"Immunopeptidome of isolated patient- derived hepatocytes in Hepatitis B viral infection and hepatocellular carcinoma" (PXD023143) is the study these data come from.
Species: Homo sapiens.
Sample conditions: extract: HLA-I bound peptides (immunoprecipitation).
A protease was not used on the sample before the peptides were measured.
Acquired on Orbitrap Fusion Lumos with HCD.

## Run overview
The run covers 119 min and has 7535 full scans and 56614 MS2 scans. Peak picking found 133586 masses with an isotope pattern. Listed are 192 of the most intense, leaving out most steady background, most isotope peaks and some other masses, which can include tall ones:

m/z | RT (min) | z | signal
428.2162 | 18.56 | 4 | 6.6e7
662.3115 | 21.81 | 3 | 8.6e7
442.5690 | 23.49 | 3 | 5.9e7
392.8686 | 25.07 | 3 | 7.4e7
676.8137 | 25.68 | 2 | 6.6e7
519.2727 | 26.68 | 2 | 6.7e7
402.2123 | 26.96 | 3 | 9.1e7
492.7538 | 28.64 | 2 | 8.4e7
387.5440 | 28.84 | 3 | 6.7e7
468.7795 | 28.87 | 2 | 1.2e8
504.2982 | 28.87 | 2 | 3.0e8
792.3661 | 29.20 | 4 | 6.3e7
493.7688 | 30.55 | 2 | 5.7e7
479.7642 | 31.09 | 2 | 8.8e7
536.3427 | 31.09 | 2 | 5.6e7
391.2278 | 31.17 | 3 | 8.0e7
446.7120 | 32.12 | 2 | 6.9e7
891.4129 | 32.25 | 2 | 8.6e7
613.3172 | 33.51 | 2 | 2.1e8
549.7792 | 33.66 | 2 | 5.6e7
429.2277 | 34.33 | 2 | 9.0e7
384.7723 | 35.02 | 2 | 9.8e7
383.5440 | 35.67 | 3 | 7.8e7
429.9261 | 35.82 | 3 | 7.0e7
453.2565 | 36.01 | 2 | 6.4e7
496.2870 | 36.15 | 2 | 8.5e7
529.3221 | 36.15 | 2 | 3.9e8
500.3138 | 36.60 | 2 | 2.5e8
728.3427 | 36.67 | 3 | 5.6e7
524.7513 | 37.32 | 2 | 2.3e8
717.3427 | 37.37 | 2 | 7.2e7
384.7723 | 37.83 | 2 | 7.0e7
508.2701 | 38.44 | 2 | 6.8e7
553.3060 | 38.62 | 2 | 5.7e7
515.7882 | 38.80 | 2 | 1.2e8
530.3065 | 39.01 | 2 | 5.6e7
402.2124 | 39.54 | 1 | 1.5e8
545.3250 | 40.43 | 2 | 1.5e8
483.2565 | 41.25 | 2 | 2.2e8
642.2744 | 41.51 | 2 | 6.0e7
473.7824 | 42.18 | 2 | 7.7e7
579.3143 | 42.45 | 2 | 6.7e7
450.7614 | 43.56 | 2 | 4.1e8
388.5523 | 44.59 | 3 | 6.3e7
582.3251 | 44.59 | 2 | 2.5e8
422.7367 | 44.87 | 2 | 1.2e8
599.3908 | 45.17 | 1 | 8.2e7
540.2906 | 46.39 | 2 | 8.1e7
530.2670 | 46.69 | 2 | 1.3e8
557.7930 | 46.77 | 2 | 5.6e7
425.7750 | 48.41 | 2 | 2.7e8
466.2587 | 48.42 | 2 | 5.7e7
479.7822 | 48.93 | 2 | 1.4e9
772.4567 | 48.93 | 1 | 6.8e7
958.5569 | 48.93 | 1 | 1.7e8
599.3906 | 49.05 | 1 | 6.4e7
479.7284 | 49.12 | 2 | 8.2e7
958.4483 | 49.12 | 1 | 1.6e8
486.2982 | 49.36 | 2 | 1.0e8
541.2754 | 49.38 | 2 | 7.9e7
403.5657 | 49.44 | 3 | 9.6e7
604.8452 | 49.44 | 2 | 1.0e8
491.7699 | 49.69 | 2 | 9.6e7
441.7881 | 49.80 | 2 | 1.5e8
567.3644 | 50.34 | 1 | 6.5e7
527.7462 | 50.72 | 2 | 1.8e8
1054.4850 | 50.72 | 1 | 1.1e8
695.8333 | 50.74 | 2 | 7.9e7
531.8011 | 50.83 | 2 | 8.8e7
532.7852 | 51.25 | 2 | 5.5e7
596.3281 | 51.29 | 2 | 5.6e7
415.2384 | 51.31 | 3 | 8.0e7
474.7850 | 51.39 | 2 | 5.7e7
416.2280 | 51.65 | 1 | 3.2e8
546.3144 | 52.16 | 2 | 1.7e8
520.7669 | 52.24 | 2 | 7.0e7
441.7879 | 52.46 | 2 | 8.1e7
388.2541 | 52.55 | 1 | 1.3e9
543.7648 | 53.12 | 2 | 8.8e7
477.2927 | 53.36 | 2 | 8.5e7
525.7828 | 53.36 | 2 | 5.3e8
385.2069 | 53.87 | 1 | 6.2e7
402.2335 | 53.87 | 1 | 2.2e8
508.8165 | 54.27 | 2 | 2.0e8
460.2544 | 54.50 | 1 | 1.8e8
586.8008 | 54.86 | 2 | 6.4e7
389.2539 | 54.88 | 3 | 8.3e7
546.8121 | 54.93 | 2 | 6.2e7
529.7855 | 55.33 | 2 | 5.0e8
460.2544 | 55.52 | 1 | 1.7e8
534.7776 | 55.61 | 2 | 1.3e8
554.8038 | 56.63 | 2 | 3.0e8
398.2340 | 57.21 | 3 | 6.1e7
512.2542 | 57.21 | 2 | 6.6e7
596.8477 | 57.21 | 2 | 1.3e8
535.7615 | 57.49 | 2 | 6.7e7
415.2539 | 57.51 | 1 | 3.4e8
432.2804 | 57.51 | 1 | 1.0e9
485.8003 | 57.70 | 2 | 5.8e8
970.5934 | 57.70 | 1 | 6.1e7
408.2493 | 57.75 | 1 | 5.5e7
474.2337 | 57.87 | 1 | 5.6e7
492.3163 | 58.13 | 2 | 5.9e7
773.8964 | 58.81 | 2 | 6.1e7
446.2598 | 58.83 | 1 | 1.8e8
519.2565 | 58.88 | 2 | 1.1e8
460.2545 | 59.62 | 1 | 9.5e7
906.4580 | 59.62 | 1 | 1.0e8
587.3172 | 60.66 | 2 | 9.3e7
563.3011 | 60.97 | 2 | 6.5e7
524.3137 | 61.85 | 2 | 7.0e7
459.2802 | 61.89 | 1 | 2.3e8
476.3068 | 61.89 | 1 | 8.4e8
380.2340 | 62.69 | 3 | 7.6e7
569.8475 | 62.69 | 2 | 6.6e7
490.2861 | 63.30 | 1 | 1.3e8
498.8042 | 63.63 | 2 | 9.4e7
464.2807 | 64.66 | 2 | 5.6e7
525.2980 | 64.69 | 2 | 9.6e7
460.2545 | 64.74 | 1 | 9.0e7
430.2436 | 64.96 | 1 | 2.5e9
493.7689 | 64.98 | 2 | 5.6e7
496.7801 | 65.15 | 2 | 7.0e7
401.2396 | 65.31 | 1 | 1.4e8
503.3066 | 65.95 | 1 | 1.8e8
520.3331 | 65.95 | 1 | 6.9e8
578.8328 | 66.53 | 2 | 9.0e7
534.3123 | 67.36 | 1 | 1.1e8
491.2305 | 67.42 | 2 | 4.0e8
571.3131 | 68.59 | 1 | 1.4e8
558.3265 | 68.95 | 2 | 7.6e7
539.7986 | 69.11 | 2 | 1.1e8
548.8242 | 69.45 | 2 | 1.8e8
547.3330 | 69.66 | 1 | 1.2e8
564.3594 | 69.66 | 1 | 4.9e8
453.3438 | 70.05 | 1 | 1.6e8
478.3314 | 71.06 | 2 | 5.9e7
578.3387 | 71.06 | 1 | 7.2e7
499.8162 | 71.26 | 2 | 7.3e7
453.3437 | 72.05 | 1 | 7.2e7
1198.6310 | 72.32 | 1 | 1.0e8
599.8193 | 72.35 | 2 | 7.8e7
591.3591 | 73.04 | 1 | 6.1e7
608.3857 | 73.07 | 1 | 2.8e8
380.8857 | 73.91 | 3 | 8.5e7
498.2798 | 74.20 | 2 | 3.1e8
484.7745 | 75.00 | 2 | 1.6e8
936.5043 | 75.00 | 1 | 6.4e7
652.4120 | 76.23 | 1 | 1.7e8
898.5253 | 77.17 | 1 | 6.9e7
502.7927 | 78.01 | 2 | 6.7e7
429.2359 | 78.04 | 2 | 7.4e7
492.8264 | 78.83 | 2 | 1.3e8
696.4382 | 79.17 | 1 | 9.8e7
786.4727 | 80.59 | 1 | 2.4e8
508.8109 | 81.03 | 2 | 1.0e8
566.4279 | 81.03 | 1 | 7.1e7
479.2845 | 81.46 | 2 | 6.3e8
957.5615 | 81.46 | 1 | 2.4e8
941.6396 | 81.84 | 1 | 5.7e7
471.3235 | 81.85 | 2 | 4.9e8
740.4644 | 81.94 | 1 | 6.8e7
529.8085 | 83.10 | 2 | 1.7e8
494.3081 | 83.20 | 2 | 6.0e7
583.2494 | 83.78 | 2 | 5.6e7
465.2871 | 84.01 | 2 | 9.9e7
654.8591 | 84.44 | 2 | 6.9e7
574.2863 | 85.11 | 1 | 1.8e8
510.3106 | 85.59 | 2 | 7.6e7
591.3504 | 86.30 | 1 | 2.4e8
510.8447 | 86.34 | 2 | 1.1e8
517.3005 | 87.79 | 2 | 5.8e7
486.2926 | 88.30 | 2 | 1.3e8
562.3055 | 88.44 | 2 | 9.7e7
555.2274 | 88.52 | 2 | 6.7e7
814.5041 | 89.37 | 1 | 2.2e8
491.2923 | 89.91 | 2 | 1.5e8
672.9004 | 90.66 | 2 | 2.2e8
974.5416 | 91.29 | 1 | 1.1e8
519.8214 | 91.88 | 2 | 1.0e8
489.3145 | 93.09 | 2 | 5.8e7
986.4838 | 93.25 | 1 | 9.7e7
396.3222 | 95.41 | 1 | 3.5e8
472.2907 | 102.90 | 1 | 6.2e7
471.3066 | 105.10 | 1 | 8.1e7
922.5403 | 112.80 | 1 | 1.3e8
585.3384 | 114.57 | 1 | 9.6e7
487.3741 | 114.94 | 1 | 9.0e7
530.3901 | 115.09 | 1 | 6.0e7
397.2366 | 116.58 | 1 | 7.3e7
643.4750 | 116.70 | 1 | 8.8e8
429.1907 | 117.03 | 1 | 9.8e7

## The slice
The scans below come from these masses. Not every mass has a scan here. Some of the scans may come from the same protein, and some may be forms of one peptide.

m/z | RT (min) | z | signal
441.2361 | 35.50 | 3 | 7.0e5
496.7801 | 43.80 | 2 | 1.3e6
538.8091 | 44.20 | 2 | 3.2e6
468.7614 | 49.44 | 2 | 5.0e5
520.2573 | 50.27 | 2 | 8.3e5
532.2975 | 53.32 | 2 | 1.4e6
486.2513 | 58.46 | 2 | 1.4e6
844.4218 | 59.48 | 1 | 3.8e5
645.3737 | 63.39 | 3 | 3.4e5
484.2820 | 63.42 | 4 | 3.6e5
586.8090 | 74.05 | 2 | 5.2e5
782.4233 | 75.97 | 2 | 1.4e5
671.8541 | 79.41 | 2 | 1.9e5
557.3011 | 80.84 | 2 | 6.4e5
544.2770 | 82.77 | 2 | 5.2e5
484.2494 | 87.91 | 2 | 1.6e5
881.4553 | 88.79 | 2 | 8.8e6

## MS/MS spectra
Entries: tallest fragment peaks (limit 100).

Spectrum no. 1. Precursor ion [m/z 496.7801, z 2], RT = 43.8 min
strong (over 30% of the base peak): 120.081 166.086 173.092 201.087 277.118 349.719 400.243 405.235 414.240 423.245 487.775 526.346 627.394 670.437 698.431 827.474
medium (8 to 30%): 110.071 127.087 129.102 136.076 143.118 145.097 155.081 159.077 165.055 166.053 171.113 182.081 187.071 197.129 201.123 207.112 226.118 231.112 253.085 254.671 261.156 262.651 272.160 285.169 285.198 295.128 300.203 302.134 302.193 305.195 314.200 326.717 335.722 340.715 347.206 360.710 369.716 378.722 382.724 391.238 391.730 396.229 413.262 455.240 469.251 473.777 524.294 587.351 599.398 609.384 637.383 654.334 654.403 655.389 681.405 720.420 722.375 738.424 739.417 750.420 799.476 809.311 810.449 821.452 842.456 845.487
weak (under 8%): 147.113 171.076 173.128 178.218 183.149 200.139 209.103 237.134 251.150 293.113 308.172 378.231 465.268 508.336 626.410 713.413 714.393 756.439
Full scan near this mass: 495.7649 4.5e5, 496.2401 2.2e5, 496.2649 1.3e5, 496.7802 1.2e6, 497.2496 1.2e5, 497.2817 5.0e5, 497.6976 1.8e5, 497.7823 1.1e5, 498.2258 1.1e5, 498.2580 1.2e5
Candidate sequences:
1. RQKLTAEF (0.99)
Protein: Ribosome-binding protein 1 (RRBP1, Q9P2E9)
Peak annotations:
120.081  imm(F)
145.097  int. TA-CO
155.081  int. TA-H2O
166.086  y1
173.092  int. TA
201.087  int. AE
254.671  b4-H2O++
277.118  y2-H2O
285.169  b2
295.128  y2
302.134  int. TAE
305.195  b5-H2O++
314.200  b5++
340.715  b6-H2O++
349.719  b6++
405.235  b7-H2O++
413.262  b3
414.240  b7++
487.775  precursor-H2O++
508.336  b4-H2O
526.346  b4
599.398  a5
609.384  b5-H2O
627.394  b5
670.437  a6
681.405  b6-NH3
698.431  b6
799.476  a7
810.449  b7-NH3
827.474  b7

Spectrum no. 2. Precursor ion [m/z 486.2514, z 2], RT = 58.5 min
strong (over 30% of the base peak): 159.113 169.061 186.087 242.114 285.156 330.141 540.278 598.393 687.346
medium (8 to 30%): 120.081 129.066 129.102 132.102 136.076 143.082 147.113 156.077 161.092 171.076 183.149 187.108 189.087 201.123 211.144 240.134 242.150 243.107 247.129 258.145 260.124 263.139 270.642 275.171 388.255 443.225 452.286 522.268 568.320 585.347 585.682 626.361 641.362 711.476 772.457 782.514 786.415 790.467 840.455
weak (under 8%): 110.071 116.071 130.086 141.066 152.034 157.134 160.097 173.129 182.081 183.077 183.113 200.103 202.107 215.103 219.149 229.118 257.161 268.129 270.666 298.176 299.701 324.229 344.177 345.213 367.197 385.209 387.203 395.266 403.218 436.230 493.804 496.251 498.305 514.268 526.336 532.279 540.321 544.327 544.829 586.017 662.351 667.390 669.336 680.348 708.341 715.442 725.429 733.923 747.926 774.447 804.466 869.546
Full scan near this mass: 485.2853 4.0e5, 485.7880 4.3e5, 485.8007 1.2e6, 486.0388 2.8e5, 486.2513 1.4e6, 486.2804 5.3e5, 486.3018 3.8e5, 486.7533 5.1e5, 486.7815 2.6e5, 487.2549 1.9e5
Candidate sequences:
1. GQVFPLSSH (0.99)
Protein: Selenocysteine insertion sequence-binding protein 2-like (SECISBP2L, Q93073)
Peak annotations:
110.071  imm(H)
120.081  imm(F)
156.077  y1
169.061  b2-NH3
186.087  b2
243.107  y2
257.161  a3
268.129  b3-NH3
270.642  y5++
285.156  b3
298.176  int. PLS
330.141  y3
344.177  y6++
385.209  int. PLSS
443.225  y4
522.268  y5-H2O
540.278  y5
669.336  y6-H2O
687.346  y6
786.415  y7
Another precursor seems to contribute: TSALPIIQK, charge 2, m/z 485.80; its peaks: y1 147.113, b2 189.087, b3 260.124, y2 275.171, y3 388.255, y5 598.393, y6 711.476, y7 782.514, y8 869.546

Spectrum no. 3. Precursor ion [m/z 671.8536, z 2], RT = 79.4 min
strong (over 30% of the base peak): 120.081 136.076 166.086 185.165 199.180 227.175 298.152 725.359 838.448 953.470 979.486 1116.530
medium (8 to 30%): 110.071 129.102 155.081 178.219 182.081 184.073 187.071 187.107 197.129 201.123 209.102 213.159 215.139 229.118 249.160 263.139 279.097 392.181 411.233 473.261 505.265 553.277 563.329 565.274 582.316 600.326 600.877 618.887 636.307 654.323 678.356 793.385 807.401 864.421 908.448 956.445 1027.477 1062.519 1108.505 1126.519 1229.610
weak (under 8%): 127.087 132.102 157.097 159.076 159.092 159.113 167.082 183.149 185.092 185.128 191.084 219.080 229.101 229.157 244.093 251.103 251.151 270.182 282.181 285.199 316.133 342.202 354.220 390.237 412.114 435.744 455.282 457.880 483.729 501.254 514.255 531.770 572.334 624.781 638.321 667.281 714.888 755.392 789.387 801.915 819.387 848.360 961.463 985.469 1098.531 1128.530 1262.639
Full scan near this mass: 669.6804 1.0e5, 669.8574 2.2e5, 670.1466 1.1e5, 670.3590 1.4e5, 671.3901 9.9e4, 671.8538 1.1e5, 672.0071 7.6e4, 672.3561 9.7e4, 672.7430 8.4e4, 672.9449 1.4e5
Candidate sequences:
1. LLYDLADQLHAA (0.99)
Protein: Electron transfer flavoprotein subunit alpha, mitochondrial (ETFA, P13804)
Peak annotations:
110.071  imm(H)
136.076  imm(Y)
199.180  a2
227.175  b2
298.152  y3
390.237  b3
392.181  int. LYD
411.233  y4
505.265  b4
636.307  y6-H2O
654.323  y6
725.359  y7
838.448  y8
953.470  y9
1098.531  y10-H2O
1116.530  y10
1229.610  y11

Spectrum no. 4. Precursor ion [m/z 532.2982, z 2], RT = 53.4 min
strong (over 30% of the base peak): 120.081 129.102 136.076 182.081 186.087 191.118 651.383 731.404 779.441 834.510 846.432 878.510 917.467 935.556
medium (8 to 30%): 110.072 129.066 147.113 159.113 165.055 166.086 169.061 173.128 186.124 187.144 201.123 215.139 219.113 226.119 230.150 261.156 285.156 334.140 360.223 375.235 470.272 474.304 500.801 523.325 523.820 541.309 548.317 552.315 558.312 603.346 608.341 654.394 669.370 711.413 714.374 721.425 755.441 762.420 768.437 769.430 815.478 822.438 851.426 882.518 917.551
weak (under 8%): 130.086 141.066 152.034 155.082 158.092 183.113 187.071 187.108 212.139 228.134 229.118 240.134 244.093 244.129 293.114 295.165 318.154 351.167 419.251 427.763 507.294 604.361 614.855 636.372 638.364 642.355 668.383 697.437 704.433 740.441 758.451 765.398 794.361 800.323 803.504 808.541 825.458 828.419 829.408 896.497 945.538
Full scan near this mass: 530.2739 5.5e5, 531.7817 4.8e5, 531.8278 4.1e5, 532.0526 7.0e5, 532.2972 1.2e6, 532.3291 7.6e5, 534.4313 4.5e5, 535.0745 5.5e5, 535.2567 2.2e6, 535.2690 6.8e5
Candidate sequences:
1. GQVQVRTLY (0.99)
Protein: Prostaglandin reductase 2 (PTGR2, Q8N8N7)
Peak annotations:
136.076  imm(Y)
158.092  a2
169.061  b2-NH3
182.081  y1
186.087  b2
285.156  b3
295.165  y2
552.315  y4
651.383  y5
668.383  b6
762.420  y6-NH3
769.430  b7
779.441  y6
878.510  y7
882.518  b8
Another precursor seems to contribute: FADQEVRSL, charge 2, m/z 532.77; its peaks: b2 219.113, b3 334.140, y3 375.235, y4 474.304, y5 603.346, y6 731.404, y7 846.432, y8 917.467

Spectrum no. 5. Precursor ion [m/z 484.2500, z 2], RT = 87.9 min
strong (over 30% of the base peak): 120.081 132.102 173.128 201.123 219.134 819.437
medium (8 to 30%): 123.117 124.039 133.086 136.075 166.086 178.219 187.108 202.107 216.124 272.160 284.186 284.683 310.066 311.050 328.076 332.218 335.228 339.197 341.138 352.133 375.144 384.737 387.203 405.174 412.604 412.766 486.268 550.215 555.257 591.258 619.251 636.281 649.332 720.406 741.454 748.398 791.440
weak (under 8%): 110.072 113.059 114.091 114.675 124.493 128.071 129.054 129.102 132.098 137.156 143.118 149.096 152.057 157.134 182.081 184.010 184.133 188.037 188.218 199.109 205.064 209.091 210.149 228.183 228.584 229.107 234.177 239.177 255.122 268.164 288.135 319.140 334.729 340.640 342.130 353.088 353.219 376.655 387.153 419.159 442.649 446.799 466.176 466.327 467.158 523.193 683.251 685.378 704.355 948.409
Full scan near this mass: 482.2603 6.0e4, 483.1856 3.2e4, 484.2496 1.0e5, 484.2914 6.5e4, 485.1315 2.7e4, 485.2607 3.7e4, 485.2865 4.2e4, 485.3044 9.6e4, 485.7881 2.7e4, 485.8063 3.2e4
Candidate sequences:
1. GM[+15.9949]FNGIISI (0.99)
Protein: Intraflagellar transport protein 122 homolog (IFT122, Q9HBG6)
Peak annotations:
114.091  y1-H2O
120.081  imm(F)
132.102  y1
201.123  y2-H2O
205.064  b2
219.134  y2
288.135  b3-CH4SO
319.140  int. FNG
332.218  y3
352.133  b3
466.176  b4
523.193  b5
619.251  b6-NH3
636.281  b6

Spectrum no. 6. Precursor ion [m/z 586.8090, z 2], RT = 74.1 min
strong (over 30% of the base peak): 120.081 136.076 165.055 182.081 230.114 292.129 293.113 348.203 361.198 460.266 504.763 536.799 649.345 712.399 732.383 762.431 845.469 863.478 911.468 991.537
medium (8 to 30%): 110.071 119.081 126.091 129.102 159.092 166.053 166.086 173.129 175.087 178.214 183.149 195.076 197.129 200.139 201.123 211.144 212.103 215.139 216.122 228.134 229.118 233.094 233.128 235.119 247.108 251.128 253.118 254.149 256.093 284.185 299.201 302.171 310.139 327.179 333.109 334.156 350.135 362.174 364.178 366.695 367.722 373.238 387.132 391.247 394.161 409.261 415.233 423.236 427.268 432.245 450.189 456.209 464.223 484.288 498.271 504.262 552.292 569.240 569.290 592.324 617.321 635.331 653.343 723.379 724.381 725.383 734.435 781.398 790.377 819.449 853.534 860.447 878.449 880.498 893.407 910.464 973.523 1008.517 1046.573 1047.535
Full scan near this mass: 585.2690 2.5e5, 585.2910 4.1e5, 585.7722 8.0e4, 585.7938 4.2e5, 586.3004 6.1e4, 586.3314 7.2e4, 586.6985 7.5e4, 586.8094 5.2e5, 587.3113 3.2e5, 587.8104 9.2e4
Candidate sequences:
1. LPHPFGLTQY (0.99)
Protein: Low-density lipoprotein receptor-related protein 5 (LRP5, O75197) (or a close relative)
Peak annotations:
110.071  imm(H)
120.081  imm(F)
136.076  imm(Y)
182.081  y1
183.149  a2
211.144  b2
292.129  y2-H2O
293.113  y2-NH3
310.139  y2
348.203  b3
394.161  y3-NH3
415.233  int. PFGL
423.236  b8-H2O++
432.245  b8++
592.324  b5
649.345  b6
734.435  a7
762.431  b7
845.469  b8-H2O
863.478  b8
973.523  b9-H2O
991.537  b9

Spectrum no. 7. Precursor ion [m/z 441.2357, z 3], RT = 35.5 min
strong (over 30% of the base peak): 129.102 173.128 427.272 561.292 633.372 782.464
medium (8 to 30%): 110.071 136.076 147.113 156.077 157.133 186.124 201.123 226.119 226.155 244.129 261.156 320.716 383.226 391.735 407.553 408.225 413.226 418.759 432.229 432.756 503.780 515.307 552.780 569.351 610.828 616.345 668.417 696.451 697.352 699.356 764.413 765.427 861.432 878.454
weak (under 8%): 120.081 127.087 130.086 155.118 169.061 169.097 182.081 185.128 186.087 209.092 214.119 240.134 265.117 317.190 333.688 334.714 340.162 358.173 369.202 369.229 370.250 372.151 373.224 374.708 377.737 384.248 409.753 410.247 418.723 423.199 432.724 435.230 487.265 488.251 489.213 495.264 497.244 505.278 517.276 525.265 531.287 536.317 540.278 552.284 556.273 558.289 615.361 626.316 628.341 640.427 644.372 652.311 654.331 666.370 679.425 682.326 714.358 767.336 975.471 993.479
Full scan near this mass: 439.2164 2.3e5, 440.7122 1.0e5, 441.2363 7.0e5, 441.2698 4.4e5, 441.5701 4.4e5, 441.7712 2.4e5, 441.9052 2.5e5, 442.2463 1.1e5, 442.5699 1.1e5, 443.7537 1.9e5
Candidate sequences:
1. TVDKNMPKFNK (0.99)
Protein: WD repeat-containing protein 48 (WDR48, Q8TAF3)
Peak annotations:
120.081  imm(F)
129.102  y1-H2O
130.086  y1-NH3
147.113  y1
173.128  a2
201.123  b2
244.129  y2-NH3
261.156  y2
317.190  y5++
358.173  int. DKN
373.224  int. PKF
407.553  y10+++
408.225  y3
435.230  precursor-H2O+++
487.265  int. PKFN
489.213  int. DKNM
495.264  y8-NH3++
503.780  y8++
536.317  y4
540.278  b5-H2O
552.284  y9-H2O++
552.780  y9-NH3++
558.289  b5
561.292  y9++
610.828  y10++
616.345  y5-NH3
633.372  y5
764.413  y6
861.432  y7-NH3
878.454  y7

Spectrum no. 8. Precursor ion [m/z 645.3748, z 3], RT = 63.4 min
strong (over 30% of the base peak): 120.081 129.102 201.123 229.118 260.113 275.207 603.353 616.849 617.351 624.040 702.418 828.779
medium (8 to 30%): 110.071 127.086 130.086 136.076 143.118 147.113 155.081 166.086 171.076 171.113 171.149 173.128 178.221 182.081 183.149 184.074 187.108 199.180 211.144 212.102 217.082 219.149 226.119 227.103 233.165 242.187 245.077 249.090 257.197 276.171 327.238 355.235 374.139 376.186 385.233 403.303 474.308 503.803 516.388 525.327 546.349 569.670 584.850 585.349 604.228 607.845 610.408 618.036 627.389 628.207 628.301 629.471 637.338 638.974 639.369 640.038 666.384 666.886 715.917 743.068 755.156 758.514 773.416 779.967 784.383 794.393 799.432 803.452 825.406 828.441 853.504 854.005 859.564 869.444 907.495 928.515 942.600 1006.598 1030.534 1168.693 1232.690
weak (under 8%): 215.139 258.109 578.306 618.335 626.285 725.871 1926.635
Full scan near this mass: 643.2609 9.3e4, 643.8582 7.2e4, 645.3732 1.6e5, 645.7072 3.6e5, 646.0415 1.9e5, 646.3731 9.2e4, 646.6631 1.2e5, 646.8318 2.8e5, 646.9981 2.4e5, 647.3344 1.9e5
Candidate sequences:
1. DLFKVVPEM[+15.9949]TEILKKK (0.99)
Protein: Electron transfer flavoprotein subunit alpha, mitochondrial (ETFA, P13804)
Peak annotations:
120.081  imm(F)
129.102  y1-H2O
130.086  y1-NH3
147.113  y1
201.123  a2
227.103  int. PE
229.118  b2
242.187  int. LK
249.090  int. M[+15.9949]T
257.197  y2-H2O
275.207  y2
276.171  int. FK
327.238  int. KVV
374.139  int. PEM[+15.9949]
376.186  b3
403.303  y3
474.308  int. FKVV
503.803  y8++
516.388  y4
584.850  y10-CH4SO++
585.349  y10-CH4SO++ 13C
603.353  b5
604.228  int. PEM[+15.9949]TE
607.845  y10-H2O++
616.849  y10++
617.351  y10++ 13C
624.040  precursor-CH4SO+++
629.471  y5
639.369  precursor-H2O+++
666.384  y11++
666.886  y11++ 13C
702.418  b6
715.917  y12++
758.514  y6
779.967  y13++
853.504  y14++
854.005  y14++ 13C
859.564  y7
928.515  b8
942.600  y8-CH4SO
1006.598  y8
1168.693  y10-CH4SO
1232.690  y10

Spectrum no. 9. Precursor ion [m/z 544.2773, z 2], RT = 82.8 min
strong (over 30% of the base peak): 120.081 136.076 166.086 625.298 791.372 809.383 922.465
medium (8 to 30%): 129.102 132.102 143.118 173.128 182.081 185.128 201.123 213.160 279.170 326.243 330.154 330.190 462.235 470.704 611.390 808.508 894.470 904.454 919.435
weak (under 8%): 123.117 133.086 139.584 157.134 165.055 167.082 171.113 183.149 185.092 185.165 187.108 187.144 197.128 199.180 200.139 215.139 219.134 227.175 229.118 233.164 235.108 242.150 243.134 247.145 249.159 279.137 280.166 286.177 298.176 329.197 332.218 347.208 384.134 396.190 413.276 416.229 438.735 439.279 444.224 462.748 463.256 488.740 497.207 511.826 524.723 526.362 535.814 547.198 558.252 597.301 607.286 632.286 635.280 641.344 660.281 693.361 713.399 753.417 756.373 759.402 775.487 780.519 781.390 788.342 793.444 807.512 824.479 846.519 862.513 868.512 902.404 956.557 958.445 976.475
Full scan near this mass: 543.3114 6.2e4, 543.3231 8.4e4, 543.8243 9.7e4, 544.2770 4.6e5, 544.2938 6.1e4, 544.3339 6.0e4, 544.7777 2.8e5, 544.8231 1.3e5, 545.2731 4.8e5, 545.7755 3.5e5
Candidate sequences:
1. KAFDYPSLF (0.99)
Protein: Zinc finger protein 627 (ZNF627, Q7L945)
Peak annotations:
120.081  imm(F)
136.076  imm(Y)
166.086  y1
167.082  int. PS-H2O
173.128  int. SL-CO
185.092  int. PS
200.139  b2
201.123  int. SL
279.170  y2
280.166  int. PSL-H2O
298.176  int. PSL
329.197  b3-H2O
347.208  b3
396.190  b7-H2O++
444.224  b4-H2O
462.235  b4
463.256  y4
497.207  int. AFDY
597.301  a5
607.286  b5-H2O
625.298  b5
781.390  a7
791.372  b7-H2O
809.383  b7
894.470  a8
904.454  b8-H2O
922.465  b8

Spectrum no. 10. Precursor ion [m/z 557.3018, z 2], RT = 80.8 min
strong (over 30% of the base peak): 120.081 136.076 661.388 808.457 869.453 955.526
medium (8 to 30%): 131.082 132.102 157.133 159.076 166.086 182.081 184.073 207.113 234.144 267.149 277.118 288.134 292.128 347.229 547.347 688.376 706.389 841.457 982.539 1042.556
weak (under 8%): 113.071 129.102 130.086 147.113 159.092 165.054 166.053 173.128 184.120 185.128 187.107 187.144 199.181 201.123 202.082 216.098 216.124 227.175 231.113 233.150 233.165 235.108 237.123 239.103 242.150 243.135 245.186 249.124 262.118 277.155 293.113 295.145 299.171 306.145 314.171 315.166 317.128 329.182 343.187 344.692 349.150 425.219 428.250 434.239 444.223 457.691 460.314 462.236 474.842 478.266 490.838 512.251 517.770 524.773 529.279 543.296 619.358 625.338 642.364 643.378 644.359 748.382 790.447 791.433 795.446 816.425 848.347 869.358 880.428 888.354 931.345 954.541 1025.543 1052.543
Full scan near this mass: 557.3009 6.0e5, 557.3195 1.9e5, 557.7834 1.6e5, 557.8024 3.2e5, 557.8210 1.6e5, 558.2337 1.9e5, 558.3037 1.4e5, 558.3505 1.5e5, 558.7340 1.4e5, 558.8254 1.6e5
Candidate sequences:
1. ASFFNSLLSK (0.99)
Protein: Cytoplasmic dynein 1 light intermediate chain 2 (DYNC1LI2, O43237)
Peak annotations:
120.081  imm(F)
129.102  y1-H2O
130.086  y1-NH3
131.082  a2
147.113  y1
159.076  b2
173.128  int. SL-CO
184.073  int. NS-H2O
199.181  int. LL-CO
201.123  int. SL
202.082  int. NS
207.113  int. SF-CO
227.175  int. LL
234.144  y2
235.108  int. SF
262.118  int. FN
267.149  int. FF-CO
288.134  b3-H2O
295.145  int. FF
306.145  b3
315.166  int. NSL
347.229  y3
349.150  int. FNS
428.250  int. NSLL
460.314  y4
462.236  int. FNSL
478.266  y8++
547.347  y5
643.378  y6-H2O
644.359  y6-NH3
661.388  y6
790.447  y7-H2O
791.433  y7-NH3
808.457  y7
955.526  y8
1042.556  y9

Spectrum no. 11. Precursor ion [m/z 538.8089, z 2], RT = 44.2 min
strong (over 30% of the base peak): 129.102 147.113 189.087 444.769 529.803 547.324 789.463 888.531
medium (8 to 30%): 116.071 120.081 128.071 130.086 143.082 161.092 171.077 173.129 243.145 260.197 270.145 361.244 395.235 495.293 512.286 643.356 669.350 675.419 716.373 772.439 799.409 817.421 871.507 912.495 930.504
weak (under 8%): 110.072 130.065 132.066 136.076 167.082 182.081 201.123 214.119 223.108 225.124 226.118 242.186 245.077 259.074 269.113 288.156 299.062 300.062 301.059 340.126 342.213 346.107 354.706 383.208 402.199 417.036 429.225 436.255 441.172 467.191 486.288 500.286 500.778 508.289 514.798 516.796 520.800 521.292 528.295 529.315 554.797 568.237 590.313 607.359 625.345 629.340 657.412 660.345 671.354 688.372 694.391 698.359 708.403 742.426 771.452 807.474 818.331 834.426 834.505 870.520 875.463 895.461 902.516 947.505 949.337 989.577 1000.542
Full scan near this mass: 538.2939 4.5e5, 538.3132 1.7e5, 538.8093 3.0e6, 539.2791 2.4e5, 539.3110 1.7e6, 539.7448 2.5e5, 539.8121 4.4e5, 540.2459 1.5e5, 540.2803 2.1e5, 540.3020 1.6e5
Candidate sequences:
1. STVNKWTLK (0.99)
Protein: WD repeat-containing protein 48 (WDR48, Q8TAF3)
Peak annotations:
129.102  y1-H2O
130.086  y1-NH3
147.113  y1
161.092  a2
171.077  b2-H2O
173.129  int. TV-CO
189.087  b2
201.123  int. TV
214.119  int. VN
242.186  y2-H2O
243.145  int. NK
260.197  y2
270.145  b3-H2O
288.156  b3
342.213  int. VNK
361.244  y3
395.235  y6++
402.199  b4
429.225  int. NKW
436.255  y7-NH3++
444.769  y7++
486.288  y8-H2O++
495.293  y8++
512.286  b5-H2O
528.295  int. VNKW
529.315  y4-H2O
529.803  precursor-H2O++
547.324  y4
657.412  y5-H2O
675.419  y5
698.359  b6-H2O
716.373  b6
771.452  y6-H2O
772.439  y6-NH3
789.463  y6
799.409  b7-H2O
817.421  b7
870.520  y7-H2O
871.507  y7-NH3
888.531  y7
902.516  a8
912.495  b8-H2O
930.504  b8
989.577  y8

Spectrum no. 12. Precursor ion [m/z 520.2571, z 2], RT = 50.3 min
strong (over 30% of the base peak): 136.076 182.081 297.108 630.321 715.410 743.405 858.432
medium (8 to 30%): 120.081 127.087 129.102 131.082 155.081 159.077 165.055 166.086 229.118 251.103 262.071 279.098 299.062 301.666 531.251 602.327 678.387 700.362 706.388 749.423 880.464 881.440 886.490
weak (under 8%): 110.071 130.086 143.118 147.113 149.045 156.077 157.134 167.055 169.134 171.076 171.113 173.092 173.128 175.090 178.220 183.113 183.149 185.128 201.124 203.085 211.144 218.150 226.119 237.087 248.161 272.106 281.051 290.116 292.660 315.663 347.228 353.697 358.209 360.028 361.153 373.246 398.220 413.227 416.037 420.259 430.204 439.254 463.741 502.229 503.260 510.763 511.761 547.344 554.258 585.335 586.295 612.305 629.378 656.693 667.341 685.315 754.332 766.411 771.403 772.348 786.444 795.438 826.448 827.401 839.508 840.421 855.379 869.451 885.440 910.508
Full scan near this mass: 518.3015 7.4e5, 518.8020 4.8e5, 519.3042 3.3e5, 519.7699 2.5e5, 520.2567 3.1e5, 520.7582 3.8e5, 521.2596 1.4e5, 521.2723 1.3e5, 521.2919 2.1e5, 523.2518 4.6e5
Candidate sequences:
1. SADRTVIDY (0.99)
Protein: Protein disulfide-isomerase (P4HB, P07237)
Peak annotations:
131.082  a2
136.076  imm(Y)
159.077  b2
173.128  int. TV-CO
182.081  y1
183.113  int. TV-H2O
201.124  int. TV
229.118  int. ID
279.098  y2-H2O
297.108  y2
315.663  b6++
430.204  b4
503.260  a5
531.251  b5
602.327  a6
612.305  b6-H2O
630.321  b6
715.410  a7
743.405  b7
766.411  y6
840.421  b8-H2O
858.432  b8
881.440  y7

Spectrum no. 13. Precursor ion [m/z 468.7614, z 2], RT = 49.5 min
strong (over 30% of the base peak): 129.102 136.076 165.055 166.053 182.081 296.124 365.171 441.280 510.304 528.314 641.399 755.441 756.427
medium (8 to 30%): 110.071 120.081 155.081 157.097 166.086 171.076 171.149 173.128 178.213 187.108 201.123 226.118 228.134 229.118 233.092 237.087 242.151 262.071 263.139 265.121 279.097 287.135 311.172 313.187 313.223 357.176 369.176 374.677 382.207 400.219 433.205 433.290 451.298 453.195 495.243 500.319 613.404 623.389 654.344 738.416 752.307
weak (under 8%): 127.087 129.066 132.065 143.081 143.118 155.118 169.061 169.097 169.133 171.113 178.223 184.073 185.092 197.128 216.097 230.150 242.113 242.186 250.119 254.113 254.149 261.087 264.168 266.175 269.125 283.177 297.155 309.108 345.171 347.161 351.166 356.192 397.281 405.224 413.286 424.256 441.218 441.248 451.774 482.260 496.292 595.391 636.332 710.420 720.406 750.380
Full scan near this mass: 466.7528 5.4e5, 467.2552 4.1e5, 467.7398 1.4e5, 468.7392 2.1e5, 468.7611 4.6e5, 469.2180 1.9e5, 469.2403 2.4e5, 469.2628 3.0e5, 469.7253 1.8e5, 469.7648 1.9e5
Candidate sequences:
1. KLAGASINY (0.99)
Protein: Centrosome-associated protein 350 (CEP350, Q5VT06)
Peak annotations:
136.076  imm(Y)
182.081  y1
216.097  int. GAS
242.151  int. LAG
242.186  b2
279.097  y2-NH3
287.135  int. AGAS
296.124  y2
313.187  int. LAGA
313.223  b3
413.286  a5
424.256  b5-NH3
441.280  b5
500.319  a6
510.304  b6-H2O
528.314  b6
613.404  a7
623.389  b7-H2O
641.399  b7
738.416  b8-NH3
755.441  b8

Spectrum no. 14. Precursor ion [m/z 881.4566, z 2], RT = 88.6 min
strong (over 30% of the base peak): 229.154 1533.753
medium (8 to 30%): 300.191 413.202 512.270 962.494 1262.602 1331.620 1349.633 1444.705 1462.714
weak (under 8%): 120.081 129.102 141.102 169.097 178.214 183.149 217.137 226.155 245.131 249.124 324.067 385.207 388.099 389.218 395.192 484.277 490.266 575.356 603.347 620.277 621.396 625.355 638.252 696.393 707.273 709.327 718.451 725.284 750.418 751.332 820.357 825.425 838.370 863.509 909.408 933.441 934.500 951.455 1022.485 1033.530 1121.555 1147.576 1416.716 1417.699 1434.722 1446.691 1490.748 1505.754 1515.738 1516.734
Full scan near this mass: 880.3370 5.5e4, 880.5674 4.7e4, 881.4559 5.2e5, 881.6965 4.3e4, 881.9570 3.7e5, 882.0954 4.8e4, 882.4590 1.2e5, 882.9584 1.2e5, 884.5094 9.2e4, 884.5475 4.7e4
Candidate sequences:
1. [-17.0265]-QSTLVIAEHANDSLAPI (0.99)
Protein: Electron transfer flavoprotein subunit alpha, mitochondrial (ETFA, P13804)
Peak annotations:
141.102  int. AP-CO
169.097  int. AP
229.154  y2
300.191  y3
385.207  a4
395.192  b4-H2O
413.202  b4
484.277  a5
512.270  b5
625.355  b6
696.393  b7
934.500  a9
962.494  b9
1033.530  b10
1147.576  b11
1262.602  b12
1331.620  b13-H2O
1349.633  b13
1434.722  a14
1444.705  b14-H2O
1462.714  b14
1505.754  a15
1515.738  b15-H2O
1516.734  b15-NH3
1533.753  b15

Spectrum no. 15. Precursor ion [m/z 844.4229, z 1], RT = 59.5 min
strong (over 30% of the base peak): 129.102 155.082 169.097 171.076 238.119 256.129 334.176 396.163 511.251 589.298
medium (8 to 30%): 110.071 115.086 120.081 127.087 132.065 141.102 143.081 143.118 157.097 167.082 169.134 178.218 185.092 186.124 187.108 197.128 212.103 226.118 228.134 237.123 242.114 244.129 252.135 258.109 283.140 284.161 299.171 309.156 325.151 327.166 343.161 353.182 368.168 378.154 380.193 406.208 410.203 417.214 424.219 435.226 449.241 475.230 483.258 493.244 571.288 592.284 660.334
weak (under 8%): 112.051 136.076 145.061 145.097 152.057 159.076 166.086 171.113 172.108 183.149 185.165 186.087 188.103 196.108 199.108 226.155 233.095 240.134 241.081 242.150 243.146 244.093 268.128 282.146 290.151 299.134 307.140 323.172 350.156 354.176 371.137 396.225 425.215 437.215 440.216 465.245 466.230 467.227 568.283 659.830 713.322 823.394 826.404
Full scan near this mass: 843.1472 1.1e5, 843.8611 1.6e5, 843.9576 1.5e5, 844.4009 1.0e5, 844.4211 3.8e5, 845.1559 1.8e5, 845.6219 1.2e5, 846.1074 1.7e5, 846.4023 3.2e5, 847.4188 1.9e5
Candidate sequences:
1. SPAPGTPAF (0.99)
Protein: IgG receptor FcRn large subunit p51 (FCGRT, P55899)
Peak annotations:
120.081  imm(F)
157.097  a2
166.086  y1
185.092  b2
226.118  int. APG
228.134  a3
237.123  y2
256.129  b3
323.172  int. PAPG
327.166  int. APGT
334.176  y3
353.182  b4
410.203  b5
417.214  y4-H2O
424.219  int. PAPGT
435.226  y4
483.258  a6
493.244  b6-H2O
511.251  b6
571.288  y6-H2O
589.298  y6
660.334  y7
826.404  precursor-H2O

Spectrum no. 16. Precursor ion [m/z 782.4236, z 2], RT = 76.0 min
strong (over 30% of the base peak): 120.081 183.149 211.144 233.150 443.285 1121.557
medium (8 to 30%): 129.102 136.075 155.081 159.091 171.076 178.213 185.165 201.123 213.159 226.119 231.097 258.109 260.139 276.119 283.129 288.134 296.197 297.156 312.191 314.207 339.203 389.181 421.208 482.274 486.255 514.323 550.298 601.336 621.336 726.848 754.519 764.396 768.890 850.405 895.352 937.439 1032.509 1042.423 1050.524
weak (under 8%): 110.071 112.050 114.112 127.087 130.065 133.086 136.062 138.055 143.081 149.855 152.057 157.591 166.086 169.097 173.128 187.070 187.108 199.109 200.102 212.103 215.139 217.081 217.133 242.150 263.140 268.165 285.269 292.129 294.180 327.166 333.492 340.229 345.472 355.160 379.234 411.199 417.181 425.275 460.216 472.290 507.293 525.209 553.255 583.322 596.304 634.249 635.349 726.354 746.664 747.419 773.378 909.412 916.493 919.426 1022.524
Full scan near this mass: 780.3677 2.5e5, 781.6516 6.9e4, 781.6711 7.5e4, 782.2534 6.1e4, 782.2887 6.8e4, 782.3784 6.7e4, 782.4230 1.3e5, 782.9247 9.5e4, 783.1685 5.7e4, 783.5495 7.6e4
Candidate sequences:
1. VIAEHANDSLAPITL (0.99)
Protein: Electron transfer flavoprotein subunit alpha, mitochondrial (ETFA, P13804)
Peak annotations:
110.071  imm(H)
185.165  a2
213.159  b2
215.139  y2-H2O
233.150  y2
294.180  int. PIT-H2O
312.191  int. PIT
425.275  y4-H2O
443.285  y4
460.216  b9-H2O++
514.323  y5
550.298  b5
621.336  b6
850.405  b8
919.426  b9-H2O
937.439  b9
1022.524  a10
1032.509  b10-H2O
1050.524  b10
1121.557  b11

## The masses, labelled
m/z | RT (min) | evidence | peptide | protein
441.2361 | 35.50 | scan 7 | TVDKNMPKFNK | WDR48
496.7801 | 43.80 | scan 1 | RQKLTAEF | RRBP1
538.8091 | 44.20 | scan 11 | STVNKWTLK | WDR48
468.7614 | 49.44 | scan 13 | KLAGASINY | CEP350
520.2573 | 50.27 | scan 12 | SADRTVIDY | P4HB
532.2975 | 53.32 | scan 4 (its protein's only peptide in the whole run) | GQVQVRTLY | PTGR2 (rests on one peptide)
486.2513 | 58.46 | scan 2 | GQVFPLSSH | SECISBP2L
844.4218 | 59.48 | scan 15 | SPAPGTPAF | FCGRT
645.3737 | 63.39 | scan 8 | DLFKVVPEM[+15.9949]TEILKKK | ETFA
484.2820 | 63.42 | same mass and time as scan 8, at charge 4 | DLFKVVPEM[+15.9949]TEILKKK | ETFA
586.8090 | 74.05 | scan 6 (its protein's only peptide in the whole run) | LPHPFGLTQY | LRP5 (or a close relative) (rests on one peptide)
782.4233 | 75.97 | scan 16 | VIAEHANDSLAPITL | ETFA
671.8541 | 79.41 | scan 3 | LLYDLADQLHAA | ETFA
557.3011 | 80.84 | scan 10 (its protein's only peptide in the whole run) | ASFFNSLLSK | DYNC1LI2 (rests on one peptide)
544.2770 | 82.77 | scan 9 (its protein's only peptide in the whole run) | KAFDYPSLF | ZNF627 (rests on one peptide)
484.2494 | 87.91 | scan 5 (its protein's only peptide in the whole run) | GM[+15.9949]FNGIISI | IFT122 (rests on one peptide)
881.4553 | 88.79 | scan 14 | [-17.0265]-QSTLVIAEHANDSLAPI | ETFA

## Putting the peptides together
- Scans 3, 8, 14 and 16: 4 peptides of Electron transfer flavoprotein subunit alpha, mitochondrial (ETFA, P13804). These scans cover residues 20-38, 233-244 and 318-333 of its 333 residues.
- Scans 7 and 11: 2 peptides of WD repeat-containing protein 48 (WDR48, Q8TAF3). These scans cover residues 319-327 and 554-564 of its 677 residues.